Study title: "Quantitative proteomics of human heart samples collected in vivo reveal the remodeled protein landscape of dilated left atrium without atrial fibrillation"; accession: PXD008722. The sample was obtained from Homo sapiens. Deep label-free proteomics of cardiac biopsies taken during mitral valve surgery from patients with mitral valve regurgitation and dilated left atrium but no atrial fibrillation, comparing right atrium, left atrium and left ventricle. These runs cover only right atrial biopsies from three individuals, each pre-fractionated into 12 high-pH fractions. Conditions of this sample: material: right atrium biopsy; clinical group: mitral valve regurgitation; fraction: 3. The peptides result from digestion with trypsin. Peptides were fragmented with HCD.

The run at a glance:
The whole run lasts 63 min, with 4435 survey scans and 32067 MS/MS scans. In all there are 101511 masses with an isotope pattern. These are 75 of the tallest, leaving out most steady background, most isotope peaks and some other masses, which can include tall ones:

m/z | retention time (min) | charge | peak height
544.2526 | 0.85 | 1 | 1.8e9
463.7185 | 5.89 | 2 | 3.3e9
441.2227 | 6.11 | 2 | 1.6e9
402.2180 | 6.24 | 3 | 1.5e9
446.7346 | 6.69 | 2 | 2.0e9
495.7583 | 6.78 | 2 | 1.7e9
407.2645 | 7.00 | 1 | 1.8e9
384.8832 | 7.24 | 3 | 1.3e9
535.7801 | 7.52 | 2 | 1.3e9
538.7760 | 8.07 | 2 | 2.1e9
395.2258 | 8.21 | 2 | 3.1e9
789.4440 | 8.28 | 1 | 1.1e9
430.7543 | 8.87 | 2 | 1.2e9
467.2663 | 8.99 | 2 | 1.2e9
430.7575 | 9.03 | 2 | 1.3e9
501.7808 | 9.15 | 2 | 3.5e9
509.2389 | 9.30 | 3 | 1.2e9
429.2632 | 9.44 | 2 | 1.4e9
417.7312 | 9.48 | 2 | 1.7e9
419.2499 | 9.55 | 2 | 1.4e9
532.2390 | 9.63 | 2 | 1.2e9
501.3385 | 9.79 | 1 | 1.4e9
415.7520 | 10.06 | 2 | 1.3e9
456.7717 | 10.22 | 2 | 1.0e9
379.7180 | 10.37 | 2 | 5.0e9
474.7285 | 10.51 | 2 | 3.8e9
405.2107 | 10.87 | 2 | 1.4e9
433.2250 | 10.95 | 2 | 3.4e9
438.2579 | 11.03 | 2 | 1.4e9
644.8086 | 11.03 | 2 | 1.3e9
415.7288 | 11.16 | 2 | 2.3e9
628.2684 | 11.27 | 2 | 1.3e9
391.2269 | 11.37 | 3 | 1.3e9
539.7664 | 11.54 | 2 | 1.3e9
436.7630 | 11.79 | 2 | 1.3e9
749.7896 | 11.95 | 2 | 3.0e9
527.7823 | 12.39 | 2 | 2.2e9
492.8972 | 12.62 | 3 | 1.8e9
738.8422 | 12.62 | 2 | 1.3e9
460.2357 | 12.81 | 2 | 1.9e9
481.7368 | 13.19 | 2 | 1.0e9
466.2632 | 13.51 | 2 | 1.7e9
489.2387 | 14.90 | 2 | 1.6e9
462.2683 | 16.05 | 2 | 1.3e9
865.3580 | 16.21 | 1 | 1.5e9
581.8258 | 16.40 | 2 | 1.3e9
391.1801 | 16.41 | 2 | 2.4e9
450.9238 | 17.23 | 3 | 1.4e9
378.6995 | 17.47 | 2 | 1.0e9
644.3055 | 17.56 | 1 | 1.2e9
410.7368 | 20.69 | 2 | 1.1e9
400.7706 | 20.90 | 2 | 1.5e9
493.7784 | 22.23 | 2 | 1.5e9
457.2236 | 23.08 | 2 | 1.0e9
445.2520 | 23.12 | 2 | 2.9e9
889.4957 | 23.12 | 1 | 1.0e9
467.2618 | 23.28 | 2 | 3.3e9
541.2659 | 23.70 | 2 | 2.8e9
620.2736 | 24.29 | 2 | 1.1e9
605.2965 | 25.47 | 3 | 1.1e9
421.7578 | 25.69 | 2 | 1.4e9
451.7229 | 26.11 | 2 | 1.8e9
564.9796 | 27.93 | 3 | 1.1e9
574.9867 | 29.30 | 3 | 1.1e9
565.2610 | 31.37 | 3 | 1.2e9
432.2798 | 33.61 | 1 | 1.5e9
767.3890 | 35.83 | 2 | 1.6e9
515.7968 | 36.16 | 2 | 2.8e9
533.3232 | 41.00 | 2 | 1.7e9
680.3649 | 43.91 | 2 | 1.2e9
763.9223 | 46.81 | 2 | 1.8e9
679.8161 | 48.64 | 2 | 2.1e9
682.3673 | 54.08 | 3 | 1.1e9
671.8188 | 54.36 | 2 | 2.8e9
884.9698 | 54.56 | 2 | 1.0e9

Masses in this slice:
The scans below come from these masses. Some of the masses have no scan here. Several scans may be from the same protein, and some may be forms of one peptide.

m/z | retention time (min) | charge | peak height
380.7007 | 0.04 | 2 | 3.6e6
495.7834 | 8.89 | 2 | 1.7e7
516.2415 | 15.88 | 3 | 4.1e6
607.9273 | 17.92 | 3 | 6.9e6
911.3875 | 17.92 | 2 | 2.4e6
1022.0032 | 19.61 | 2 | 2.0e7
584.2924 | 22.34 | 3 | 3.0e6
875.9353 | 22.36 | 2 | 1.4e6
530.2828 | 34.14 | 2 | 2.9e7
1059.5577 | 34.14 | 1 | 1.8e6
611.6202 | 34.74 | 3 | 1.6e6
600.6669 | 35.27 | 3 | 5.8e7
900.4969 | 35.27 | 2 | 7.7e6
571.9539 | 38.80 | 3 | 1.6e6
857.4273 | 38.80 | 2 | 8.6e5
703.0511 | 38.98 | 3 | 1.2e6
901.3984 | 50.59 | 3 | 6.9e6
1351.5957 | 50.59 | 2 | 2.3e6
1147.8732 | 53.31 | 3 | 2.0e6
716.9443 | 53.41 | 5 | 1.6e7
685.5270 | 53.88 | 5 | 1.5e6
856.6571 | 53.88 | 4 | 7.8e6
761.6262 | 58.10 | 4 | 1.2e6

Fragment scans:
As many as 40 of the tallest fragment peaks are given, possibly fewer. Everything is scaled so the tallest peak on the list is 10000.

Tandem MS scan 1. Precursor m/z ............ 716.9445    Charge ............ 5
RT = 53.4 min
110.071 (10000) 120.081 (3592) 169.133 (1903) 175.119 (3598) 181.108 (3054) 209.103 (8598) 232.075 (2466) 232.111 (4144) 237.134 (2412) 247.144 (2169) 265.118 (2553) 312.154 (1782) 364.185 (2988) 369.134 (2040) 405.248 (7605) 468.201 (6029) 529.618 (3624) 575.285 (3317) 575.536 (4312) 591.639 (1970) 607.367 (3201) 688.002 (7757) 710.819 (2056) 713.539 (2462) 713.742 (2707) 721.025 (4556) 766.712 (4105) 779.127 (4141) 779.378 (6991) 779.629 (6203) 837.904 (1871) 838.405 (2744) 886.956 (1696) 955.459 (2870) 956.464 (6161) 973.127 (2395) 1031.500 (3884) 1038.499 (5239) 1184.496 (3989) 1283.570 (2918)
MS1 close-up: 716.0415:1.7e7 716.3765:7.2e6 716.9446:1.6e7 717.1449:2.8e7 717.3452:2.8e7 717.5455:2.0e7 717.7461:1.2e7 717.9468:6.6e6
Peak labels:
110.071 → imm(H)
209.103 → b2
688.002 → y18+++
405.248 → y10+++
468.201 → b4
1038.499 → y27+++
721.025 → y19+++
766.712 → y20+++
1184.496 → b10
1031.500 → y18++
529.618 → y13+++
175.119 → y1
120.081 → imm(F)
607.367 → y10++
181.108 → a2
1283.570 → b11
713.742 → parent-NH3^5 iso1
232.075 → int. AC(cam)
713.539 → parent-NH3^5
237.134 → int. VH
973.127 → y25+++
710.819 → b12++
369.134 → b3
591.639 → y15+++
312.154 → int. PVD
886.956 → y15++
Assignment: HAC(cam)VPVDFEEVHVSSN(deam)ADEEDIRNAIMAIRR, 0.85

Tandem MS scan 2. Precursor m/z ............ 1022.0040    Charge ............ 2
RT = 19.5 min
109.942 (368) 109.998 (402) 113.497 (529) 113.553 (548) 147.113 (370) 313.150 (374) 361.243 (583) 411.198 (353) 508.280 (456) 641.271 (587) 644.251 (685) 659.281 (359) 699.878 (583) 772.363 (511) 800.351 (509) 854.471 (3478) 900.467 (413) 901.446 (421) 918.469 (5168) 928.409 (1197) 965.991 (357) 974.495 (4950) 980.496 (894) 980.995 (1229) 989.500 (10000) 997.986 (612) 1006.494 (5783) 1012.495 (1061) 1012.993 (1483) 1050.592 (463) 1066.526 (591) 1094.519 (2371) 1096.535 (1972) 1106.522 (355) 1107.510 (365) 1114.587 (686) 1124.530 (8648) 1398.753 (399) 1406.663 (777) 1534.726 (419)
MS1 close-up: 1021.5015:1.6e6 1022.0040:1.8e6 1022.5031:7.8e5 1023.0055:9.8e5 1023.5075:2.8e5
Peak labels: nothing assigned
Assignment: unknown

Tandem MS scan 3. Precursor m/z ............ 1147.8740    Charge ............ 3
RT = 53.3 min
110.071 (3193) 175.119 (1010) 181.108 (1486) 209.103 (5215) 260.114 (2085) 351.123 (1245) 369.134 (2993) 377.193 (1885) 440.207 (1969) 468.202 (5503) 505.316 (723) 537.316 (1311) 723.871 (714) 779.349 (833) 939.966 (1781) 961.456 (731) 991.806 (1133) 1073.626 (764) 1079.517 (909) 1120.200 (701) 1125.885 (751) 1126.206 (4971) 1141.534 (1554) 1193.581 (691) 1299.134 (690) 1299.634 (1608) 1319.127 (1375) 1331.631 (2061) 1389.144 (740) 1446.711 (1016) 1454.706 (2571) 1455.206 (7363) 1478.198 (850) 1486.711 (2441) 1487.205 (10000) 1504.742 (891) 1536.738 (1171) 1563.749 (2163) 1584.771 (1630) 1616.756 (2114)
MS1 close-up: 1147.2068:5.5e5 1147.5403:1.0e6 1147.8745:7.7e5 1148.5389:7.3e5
Peak labels:
1487.205 → y26++
1455.206 → y26-CH4SO++
468.202 → b4
209.103 → b2
1126.206 → parent-CH4SO+++
110.071 → imm(H)
369.134 → b3
1616.756 → y28++
1331.631 → y23++
440.207 → a4
1299.634 → y23-CH4SO++
1141.534 → parent-H2O+++
181.108 → a2
537.316 → y9++
351.123 → b3-H2O
1536.738 → y27++
175.119 → y1
1079.517 → y19++
1504.742 → y27-CH4SO++
1478.198 → y26-H2O++
779.349 → b7
1073.626 → y9
1389.144 → y24++
961.456 → y17++
505.316 → y9-CH4SO++
723.871 → y12++
1193.581 → y21++
Assignment: HAC(cam)VPVDFEEVHVSSN(deam)ADEEDIRNAIM(ox)AIR isolated at M+1, 0.90

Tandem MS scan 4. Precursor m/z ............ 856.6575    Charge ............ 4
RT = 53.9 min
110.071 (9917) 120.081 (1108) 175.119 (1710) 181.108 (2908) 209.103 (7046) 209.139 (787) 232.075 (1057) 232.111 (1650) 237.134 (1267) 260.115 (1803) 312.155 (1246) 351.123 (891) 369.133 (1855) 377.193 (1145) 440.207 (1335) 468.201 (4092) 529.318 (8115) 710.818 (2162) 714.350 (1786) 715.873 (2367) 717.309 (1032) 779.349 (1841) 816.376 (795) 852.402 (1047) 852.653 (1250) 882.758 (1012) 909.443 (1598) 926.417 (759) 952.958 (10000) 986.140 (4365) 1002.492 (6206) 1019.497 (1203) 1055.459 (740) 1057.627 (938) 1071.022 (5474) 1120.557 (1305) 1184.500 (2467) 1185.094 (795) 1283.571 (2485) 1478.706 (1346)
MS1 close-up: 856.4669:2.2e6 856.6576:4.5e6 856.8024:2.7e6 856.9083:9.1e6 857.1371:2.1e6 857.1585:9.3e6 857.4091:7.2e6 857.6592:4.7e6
Compared with scan 1, this peptide measures about 157.09 Da lighter. Recurring here: that scan's b2, b3, b4, b10, b11, b12++ and y1. Shifted by that mass, divided by the ion's charge: that scan's y18++ to 952.958 (y17++ here), y20+++ to 714.350 (y19+++ here), y27+++ to 986.140 (y26+++ here).
Peak labels:
952.958 → y17++
110.071 → imm(H)
529.318 → y9++
209.103 → b2
1002.492 → y18++
1071.022 → y19++
986.140 → y26+++
468.201 → b4
181.108 → a2
1283.571 → b11
1184.500 → b10
715.873 → y12++
710.818 → b12++
369.133 → b3
779.349 → b7
714.350 → y19+++
175.119 → y1
909.443 → y16++
1478.706 → y26++
440.207 → a4
1120.557 → y20++
237.134 → int. VH
852.653 → parent-NH3++++ iso1
312.155 → int. PVD
120.081 → imm(F)
232.075 → int. AC(cam)
852.402 → parent-NH3++++
717.309 → int. PVDFEE
1057.627 → y9
351.123 → b3-H2O
209.139 → int. VH-CO
926.417 → b8
1055.459 → b9
Assignment: HAC(cam)VPVDFEEVHVSSNADEEDIRNAIMAIR, 0.90

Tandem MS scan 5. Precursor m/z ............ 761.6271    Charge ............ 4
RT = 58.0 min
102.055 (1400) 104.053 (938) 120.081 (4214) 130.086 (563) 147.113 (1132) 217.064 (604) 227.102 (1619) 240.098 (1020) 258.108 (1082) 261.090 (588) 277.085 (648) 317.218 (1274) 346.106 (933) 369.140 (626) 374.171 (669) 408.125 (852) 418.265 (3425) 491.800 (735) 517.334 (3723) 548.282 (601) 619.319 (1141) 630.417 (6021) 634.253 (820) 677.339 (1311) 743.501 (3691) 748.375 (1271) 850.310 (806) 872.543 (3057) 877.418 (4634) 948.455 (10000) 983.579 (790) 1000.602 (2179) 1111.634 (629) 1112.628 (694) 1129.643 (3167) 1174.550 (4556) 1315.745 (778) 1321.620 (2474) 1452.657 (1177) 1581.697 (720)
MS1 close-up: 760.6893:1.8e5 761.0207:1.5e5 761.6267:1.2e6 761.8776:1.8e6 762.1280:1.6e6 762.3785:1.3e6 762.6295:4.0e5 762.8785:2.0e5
Peak labels:
948.455 → b9
630.417 → y6
877.418 → b8
1174.550 → b11
120.081 → imm(F)
517.334 → y5
743.501 → y7
418.265 → y4
1129.643 → y10
872.543 → y8
1321.620 → b12
1000.602 → y9
227.102 → int. PE
102.055 → imm(E)
677.339 → b6
317.218 → y3
748.375 → b7
1452.657 → b13
619.319 → int. PIHAEA
147.113 → y1
258.108 → int. EQ
240.098 → int. EQ-H2O
104.053 → imm(M)
408.125 → int. MEM(ox)
634.253 → int. PEFME
983.579 → y9-NH3
1315.745 → y12
491.800 → y9-H2O++
1581.697 → b14
1112.628 → y10-NH3
374.171 → int. PEF
277.085 → int. EM(ox)
1111.634 → y10-H2O
548.282 → int. PIHAE
261.090 → int. ME
130.086 → y1-NH3
Assignment: (pyro)-QFAPIHAEAPEFMEM(ox)SVEQEILVTGIK, 0.80; else (pyro)-QFAPIHAEAPEFM(ox)EMSVEQEILVTGIK, 0.15
These differ only in where the modification sits.

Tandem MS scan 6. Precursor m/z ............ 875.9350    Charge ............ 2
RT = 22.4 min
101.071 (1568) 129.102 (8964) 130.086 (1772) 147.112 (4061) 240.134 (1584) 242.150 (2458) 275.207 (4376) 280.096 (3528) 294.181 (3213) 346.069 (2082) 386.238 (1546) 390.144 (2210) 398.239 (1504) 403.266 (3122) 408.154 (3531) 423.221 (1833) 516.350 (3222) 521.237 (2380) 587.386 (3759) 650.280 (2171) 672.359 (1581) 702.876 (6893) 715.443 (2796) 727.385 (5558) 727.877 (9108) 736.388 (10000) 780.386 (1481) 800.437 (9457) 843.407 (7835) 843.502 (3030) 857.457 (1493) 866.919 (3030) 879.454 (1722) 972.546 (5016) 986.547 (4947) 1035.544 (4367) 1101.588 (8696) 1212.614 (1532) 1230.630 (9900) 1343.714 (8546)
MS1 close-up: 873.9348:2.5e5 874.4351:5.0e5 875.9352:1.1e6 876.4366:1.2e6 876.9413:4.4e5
Peak labels:
736.388 → y12++
1230.630 → y10
800.437 → y13++
727.877 → y12-NH3++
129.102 → y1-H2O
1101.588 → y9
1343.714 → y11
727.385 → y12-H2O++
972.546 → y8
275.207 → y2
147.112 → y1
587.386 → y5
408.154 → b3
280.096 → b2
516.350 → y4
403.266 → y3
843.502 → y7
715.443 → y6
242.150 → int. QL
521.237 → b4
390.144 → b3-H2O
650.280 → b5
130.086 → y1-NH3
672.359 → y11++
101.071 → imm(Q)
386.238 → y3-NH3
1212.614 → y10-H2O
Assignment: C(triox)KQLEEEQQALQKK, 0.85

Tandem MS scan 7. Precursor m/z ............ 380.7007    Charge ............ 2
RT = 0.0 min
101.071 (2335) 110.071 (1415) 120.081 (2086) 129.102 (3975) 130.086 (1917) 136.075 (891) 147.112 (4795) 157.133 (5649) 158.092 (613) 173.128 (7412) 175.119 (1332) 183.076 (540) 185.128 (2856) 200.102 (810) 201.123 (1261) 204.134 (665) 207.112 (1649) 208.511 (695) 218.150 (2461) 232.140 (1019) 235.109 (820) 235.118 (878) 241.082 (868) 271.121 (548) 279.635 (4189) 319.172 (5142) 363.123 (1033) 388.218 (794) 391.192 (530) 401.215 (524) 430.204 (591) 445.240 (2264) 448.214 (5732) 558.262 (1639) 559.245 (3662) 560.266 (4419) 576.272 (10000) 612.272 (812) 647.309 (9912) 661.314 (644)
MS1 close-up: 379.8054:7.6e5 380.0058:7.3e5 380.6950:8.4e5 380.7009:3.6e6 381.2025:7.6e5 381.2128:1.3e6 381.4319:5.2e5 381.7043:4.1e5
Peak labels:
576.272 → y5
647.309 → y6
448.214 → y4
157.133 → a2
319.172 → y3
279.635 → y5-H2O++
559.245 → y5-NH3
185.128 → b2
101.071 → imm(Q)
558.262 → y5-H2O
175.119 → y1
232.140 → y2
200.102 → int. AQ
158.092 → y1-NH3
430.204 → y4-H2O
Assignment: LAQESGR, 0.99

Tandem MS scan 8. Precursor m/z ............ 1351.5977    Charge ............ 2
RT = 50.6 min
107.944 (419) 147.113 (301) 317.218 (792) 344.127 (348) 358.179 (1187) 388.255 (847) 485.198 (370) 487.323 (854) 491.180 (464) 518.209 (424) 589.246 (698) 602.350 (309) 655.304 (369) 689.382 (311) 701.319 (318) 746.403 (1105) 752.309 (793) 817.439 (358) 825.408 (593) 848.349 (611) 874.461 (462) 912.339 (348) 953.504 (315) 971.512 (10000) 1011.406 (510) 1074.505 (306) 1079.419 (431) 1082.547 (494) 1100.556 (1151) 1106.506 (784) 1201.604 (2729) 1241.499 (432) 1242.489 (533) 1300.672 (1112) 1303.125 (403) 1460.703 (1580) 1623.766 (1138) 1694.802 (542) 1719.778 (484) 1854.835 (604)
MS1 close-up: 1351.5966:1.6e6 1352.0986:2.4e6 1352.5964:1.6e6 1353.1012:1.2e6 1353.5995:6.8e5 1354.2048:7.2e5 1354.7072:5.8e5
Peak labels:
971.512 → y11
1201.604 → y13
1460.703 → y15
358.179 → int. PLM(ox)
1100.556 → y12
1623.766 → y16
1300.672 → y14
746.403 → y8
487.323 → y5
388.255 → y4
752.309 → int. PLM(ox)C(cam)AY
317.218 → y3
1106.506 → y21++
589.246 → int. PLM(ox)C(cam)A
848.349 → b7
1854.835 → y18
1694.802 → y17
1242.489 → b10
1082.547 → y12-H2O
491.180 → b4
874.461 → y10
1079.419 → b9
518.209 → int. PLM(ox)C(cam)
485.198 → int. PGAGSD
817.439 → y9
344.127 → b3-H2O
701.319 → b6
953.504 → y11-H2O
689.382 → y7
602.350 → y6
1074.505 → y21-CH4SO++
147.113 → y1
Assignment: MTEEPLM(ox)C(cam)AYC(cam)VTEPGAGSDVAGIK, 0.99

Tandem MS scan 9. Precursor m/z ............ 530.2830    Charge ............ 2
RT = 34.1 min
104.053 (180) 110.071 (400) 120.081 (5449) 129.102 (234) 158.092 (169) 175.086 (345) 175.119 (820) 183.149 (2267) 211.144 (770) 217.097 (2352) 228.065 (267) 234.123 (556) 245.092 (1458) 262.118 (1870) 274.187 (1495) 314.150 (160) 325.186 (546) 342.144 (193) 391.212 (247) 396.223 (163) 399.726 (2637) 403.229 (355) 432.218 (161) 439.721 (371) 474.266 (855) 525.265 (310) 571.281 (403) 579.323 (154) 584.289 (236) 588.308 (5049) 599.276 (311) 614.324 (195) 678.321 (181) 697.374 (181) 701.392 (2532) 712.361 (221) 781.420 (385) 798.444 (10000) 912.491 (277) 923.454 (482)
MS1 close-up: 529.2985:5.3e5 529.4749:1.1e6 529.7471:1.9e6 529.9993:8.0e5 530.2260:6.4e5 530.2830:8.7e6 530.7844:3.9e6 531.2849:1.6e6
Peak labels:
798.444 → y7
120.081 → imm(F)
588.308 → y5
399.726 → y7++
701.392 → y6
183.149 → int. PL-CO
262.118 → b2
274.187 → y2
245.092 → b2-NH3
474.266 → y4
175.119 → y1
211.144 → int. PL
234.123 → a2
325.186 → int. NPL
571.281 → y5-NH3
781.420 → y7-NH3
403.229 → y3
525.265 → int. PLNAE
912.491 → y8
391.212 → y7-NH3++
342.144 → b3-NH3
158.092 → y1-NH3
396.223 → int. PLNA
Assignment: FNPLNAEVR, 0.99

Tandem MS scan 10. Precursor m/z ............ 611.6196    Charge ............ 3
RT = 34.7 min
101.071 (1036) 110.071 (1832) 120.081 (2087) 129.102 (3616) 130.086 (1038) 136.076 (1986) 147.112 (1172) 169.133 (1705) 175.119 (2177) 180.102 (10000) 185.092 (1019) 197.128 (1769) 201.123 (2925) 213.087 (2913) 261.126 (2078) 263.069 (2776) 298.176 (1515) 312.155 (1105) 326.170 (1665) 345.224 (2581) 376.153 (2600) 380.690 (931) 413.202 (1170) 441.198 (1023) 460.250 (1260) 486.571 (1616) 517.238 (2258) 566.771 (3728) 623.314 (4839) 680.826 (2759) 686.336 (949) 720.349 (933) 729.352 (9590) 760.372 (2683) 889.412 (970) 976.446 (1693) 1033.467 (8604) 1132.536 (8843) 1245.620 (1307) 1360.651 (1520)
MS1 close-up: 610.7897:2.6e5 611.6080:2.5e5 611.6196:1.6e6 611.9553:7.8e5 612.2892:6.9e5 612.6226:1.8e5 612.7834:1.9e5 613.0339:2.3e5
Peak labels:
729.352 → y13++
1132.536 → y10
1033.467 → y9
623.314 → y5
566.771 → y10++
213.087 → int. DP
263.069 → int. M(ox)D
680.826 → y12++
760.372 → y6
376.153 → b3
345.224 → y3
517.238 → y9++
175.119 → y1
261.126 → b2
136.076 → imm(Y)
110.071 → imm(H)
197.128 → b2-CH4SO
976.446 → y8
326.170 → int. PN(deam)I
486.571 → y13+++
1360.651 → y12
1245.620 → y11
460.250 → y4
312.155 → b3-CH4SO
441.198 → int. DPN(deam)I
185.092 → int. DP-CO
889.412 → y7
720.349 → y13-H2O++
380.690 → y6++
Assignment: IM(ox)DPN(deam)IVGSEHYDVAR, 0.98

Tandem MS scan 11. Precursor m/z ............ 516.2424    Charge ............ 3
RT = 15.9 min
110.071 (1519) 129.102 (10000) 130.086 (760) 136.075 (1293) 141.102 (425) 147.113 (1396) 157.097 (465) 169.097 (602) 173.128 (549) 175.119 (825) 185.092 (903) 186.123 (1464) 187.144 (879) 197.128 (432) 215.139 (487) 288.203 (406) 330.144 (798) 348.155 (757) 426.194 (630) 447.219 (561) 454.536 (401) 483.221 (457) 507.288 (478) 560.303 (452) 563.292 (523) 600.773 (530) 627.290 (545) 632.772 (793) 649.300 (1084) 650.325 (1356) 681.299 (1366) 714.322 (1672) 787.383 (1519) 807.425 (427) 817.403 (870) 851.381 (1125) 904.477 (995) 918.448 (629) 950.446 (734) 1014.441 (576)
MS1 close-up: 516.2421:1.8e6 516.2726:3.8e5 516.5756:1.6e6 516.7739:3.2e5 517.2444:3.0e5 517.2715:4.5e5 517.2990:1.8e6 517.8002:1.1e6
Peak labels:
714.322 → y6
110.071 → imm(H)
787.383 → y7-CH4SO
186.123 → b2
681.299 → y11++
650.325 → y6-CH4SO
136.075 → imm(Y)
851.381 → y7
649.300 → y11-CH4SO++
175.119 → y1
330.144 → int. PSY-H2O
632.772 → y10++
348.155 → int. PSY
950.446 → y8-CH4SO
426.194 → y7++
169.097 → b2-NH3
1014.441 → y8
627.290 → y5
600.773 → y10-CH4SO++
563.292 → y5-CH4SO
454.536 → y11+++
Assignment: GKPSYYHSFGM(ox)TR, 0.99

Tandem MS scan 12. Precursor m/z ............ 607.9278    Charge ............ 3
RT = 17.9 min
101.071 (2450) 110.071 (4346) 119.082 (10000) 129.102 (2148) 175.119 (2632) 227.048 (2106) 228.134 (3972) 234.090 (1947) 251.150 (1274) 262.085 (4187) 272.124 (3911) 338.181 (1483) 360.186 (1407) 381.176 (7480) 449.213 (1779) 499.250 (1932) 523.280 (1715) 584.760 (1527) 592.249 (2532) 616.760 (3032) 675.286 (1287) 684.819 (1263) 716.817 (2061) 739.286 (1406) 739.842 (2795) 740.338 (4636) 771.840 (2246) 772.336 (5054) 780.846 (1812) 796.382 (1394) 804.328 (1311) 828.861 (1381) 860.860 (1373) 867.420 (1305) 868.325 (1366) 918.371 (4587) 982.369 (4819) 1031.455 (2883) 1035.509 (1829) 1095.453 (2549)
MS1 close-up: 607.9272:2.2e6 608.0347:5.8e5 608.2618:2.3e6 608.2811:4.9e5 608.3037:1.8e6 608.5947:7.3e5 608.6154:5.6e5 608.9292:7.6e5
Peak labels:
772.336 → y12-NH3++
982.369 → y7
918.371 → y7-CH4SO
110.071 → imm(H)
262.085 → b2
616.760 → y9++
1031.455 → y8-CH4SO
175.119 → y1
1095.453 → y8
592.249 → y4
101.071 → imm(Q)
771.840 → y12-H2O++
716.817 → y11++
234.090 → a2
780.846 → y12++
584.760 → y9-CH4SO++
338.181 → int. SLH
739.286 → y5
828.861 → y13-CH4SO++
860.860 → y13++
868.325 → y6
804.328 → y6-CH4SO
675.286 → y5-CH4SO
684.819 → y11-CH4SO++
Assignment: TC(cam)QSLHINEM(ox)C(cam)QER, 0.99

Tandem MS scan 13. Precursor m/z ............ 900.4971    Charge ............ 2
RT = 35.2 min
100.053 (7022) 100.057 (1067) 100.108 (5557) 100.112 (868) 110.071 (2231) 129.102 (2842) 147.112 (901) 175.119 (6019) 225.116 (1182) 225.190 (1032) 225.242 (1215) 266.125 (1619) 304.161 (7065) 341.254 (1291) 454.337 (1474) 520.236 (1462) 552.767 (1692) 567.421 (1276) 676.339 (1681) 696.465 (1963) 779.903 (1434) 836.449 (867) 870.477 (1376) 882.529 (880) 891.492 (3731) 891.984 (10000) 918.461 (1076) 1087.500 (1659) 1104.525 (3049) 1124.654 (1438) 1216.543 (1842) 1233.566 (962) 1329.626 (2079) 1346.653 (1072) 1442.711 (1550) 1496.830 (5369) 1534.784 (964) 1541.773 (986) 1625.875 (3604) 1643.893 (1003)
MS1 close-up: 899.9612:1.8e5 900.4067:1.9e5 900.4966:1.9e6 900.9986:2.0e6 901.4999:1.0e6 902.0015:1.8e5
Peak labels:
891.984 → parent-NH3++
304.161 → y2
175.119 → y1
1496.830 → b13
891.492 → parent-H2O++
1625.875 → b14
1104.525 → y9
1329.626 → y11-NH3
696.465 → b6
1216.543 → y10-NH3
552.767 → y9++
676.339 → y5
1087.500 → y9-NH3
1442.711 → y12-NH3
454.337 → b4
520.236 → y4
1124.654 → b10
779.903 → y13++
341.254 → b3
567.421 → b5
918.461 → y7
1346.653 → y11
1541.773 → y13-NH3
1233.566 → y10
882.529 → b8
836.449 → y14++
Assignment: KLVILEGELERSEER, 0.99

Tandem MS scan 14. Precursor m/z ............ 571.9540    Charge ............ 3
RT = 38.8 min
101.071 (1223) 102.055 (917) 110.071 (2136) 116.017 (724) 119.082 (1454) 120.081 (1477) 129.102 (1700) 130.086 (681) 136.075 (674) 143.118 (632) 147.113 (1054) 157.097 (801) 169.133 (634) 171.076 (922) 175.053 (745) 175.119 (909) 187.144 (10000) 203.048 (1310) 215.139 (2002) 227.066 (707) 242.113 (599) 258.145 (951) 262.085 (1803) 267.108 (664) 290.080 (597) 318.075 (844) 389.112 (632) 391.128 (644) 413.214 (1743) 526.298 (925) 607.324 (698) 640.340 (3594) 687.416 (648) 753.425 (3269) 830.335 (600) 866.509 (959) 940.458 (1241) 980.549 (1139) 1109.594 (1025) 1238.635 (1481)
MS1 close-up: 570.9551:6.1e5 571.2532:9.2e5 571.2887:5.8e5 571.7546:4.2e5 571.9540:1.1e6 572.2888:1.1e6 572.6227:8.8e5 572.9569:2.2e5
Peak labels:
187.144 → a2
640.340 → y5
753.425 → y6
110.071 → imm(H)
215.139 → b2
262.085 → int. TC(cam)
413.214 → y3
129.102 → y1-H2O
1238.635 → y10
980.549 → y8
147.113 → y1
1109.594 → y9
866.509 → y7
258.145 → y2-H2O
526.298 → y4
102.055 → imm(E)
130.086 → y1-NH3
267.108 → int. HE
391.128 → int. TC(cam)E
830.335 → b7-H2O
290.080 → int. C(cam)E
Assignment: TLTC(cam)EENLLNLHEK, 0.99

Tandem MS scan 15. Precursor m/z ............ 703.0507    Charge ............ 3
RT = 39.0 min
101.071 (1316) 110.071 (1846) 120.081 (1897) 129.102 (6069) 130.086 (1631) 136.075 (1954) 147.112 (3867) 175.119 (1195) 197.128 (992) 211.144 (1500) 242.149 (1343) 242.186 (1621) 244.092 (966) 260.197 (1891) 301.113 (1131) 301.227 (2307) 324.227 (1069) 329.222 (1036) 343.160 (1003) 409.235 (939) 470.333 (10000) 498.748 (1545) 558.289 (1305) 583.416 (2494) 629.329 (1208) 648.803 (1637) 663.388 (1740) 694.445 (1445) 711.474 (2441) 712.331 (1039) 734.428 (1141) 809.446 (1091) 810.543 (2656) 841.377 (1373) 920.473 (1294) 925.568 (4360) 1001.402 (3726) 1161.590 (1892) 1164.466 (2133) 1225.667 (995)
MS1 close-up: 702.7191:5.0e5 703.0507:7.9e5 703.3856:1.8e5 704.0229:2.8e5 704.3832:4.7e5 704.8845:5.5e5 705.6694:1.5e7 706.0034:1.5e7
Peak labels:
470.333 → y4
129.102 → y1-H2O
925.568 → y8
147.112 → y1
810.543 → y7
583.416 → y5
711.474 → y6
260.197 → y2
110.071 → imm(H)
663.388 → b7
648.803 → b13++
130.086 → y1-NH3
242.186 → b2
498.748 → b10++
211.144 → int. LP
694.445 → y6-NH3
242.149 → int. QL
101.071 → imm(Q)
734.428 → b8
301.113 → int. DGQ
324.227 → int. LPL
343.160 → int. QDV
1225.667 → y11
244.092 → int. QD
Assignment: LKHGAGVAM(ox)DGQDVQLPLLK isolated at M+1, 0.99

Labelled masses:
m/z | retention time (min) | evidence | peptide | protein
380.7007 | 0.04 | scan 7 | LAQESGR | IDH3G
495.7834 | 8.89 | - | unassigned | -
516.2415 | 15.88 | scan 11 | GKPSYYHSFGM(ox)TR | BCO2
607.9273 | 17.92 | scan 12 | TC(cam)QSLHINEM(ox)C(cam)QER | VWF
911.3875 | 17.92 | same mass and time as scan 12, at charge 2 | TC(cam)QSLHINEM(ox)C(cam)QER | VWF
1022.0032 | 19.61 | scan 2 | unassigned | -
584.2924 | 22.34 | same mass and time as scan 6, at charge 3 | C(triox)KQLEEEQQALQKK | TPM2
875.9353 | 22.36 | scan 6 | C(triox)KQLEEEQQALQKK | TPM2
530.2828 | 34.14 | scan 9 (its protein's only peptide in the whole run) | FNPLNAEVR | LRRC20 (rests on one peptide)
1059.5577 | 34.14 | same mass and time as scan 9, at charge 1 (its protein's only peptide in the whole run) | FNPLNAEVR | LRRC20 (rests on one peptide)
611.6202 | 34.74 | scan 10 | IM(ox)DPN(deam)IVGSEHYDVAR | ATP5F1B
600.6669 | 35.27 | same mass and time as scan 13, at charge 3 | KLVILEGELERSEER | TPM2
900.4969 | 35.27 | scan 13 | KLVILEGELERSEER | TPM2
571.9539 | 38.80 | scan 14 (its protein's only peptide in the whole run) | TLTC(cam)EENLLNLHEK | AKAP6 (rests on one peptide)
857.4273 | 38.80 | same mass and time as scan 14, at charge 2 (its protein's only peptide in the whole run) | TLTC(cam)EENLLNLHEK | AKAP6 (rests on one peptide)
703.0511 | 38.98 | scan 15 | LKHGAGVAM(ox)DGQDVQLPLLK isolated at M+1 | VWF
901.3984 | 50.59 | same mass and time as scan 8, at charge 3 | MTEEPLM(ox)C(cam)AYC(cam)VTEPGAGSDVAGIK | ACADM
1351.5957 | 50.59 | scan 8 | MTEEPLM(ox)C(cam)AYC(cam)VTEPGAGSDVAGIK | ACADM
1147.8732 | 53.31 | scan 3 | HAC(cam)VPVDFEEVHVSSN(deam)ADEEDIRNAIM(ox)AIR isolated at M+1 | IDH3G
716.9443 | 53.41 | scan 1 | HAC(cam)VPVDFEEVHVSSN(deam)ADEEDIRNAIMAIRR | IDH3G
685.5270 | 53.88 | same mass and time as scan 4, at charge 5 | HAC(cam)VPVDFEEVHVSSNADEEDIRNAIMAIR | IDH3G
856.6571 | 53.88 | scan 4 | HAC(cam)VPVDFEEVHVSSNADEEDIRNAIMAIR | IDH3G
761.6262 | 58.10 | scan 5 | (pyro)-QFAPIHAEAPEFMEM(ox)SVEQEILVTGIK (site uncertain) | ATP5F1B

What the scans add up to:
- Scans 1, 3, 4 and 7: 3 peptides of Isocitrate dehydrogenase [NAD] subunit gamma, mitochondrial (IDH3G, P51553). These scans cover residues 79-109 and 207-213 of its 393 residues.
- Scans 5 and 10: 2 peptides of ATP synthase F(1) complex subunit beta, mitochondrial (ATP5F1B, P06576). These scans cover residues 162-188 and 407-422 of its 529 residues.
- Scans 6 and 13: 2 peptides of Tropomyosin beta chain (TPM2, P07951). These scans cover residues 36-49 and 168-182 of its 284 residues.
- Scans 12 and 15: 2 peptides of von Willebrand factor (VWF, P04275). These scans cover residues 311-324 and 458-477 of its 2813 residues.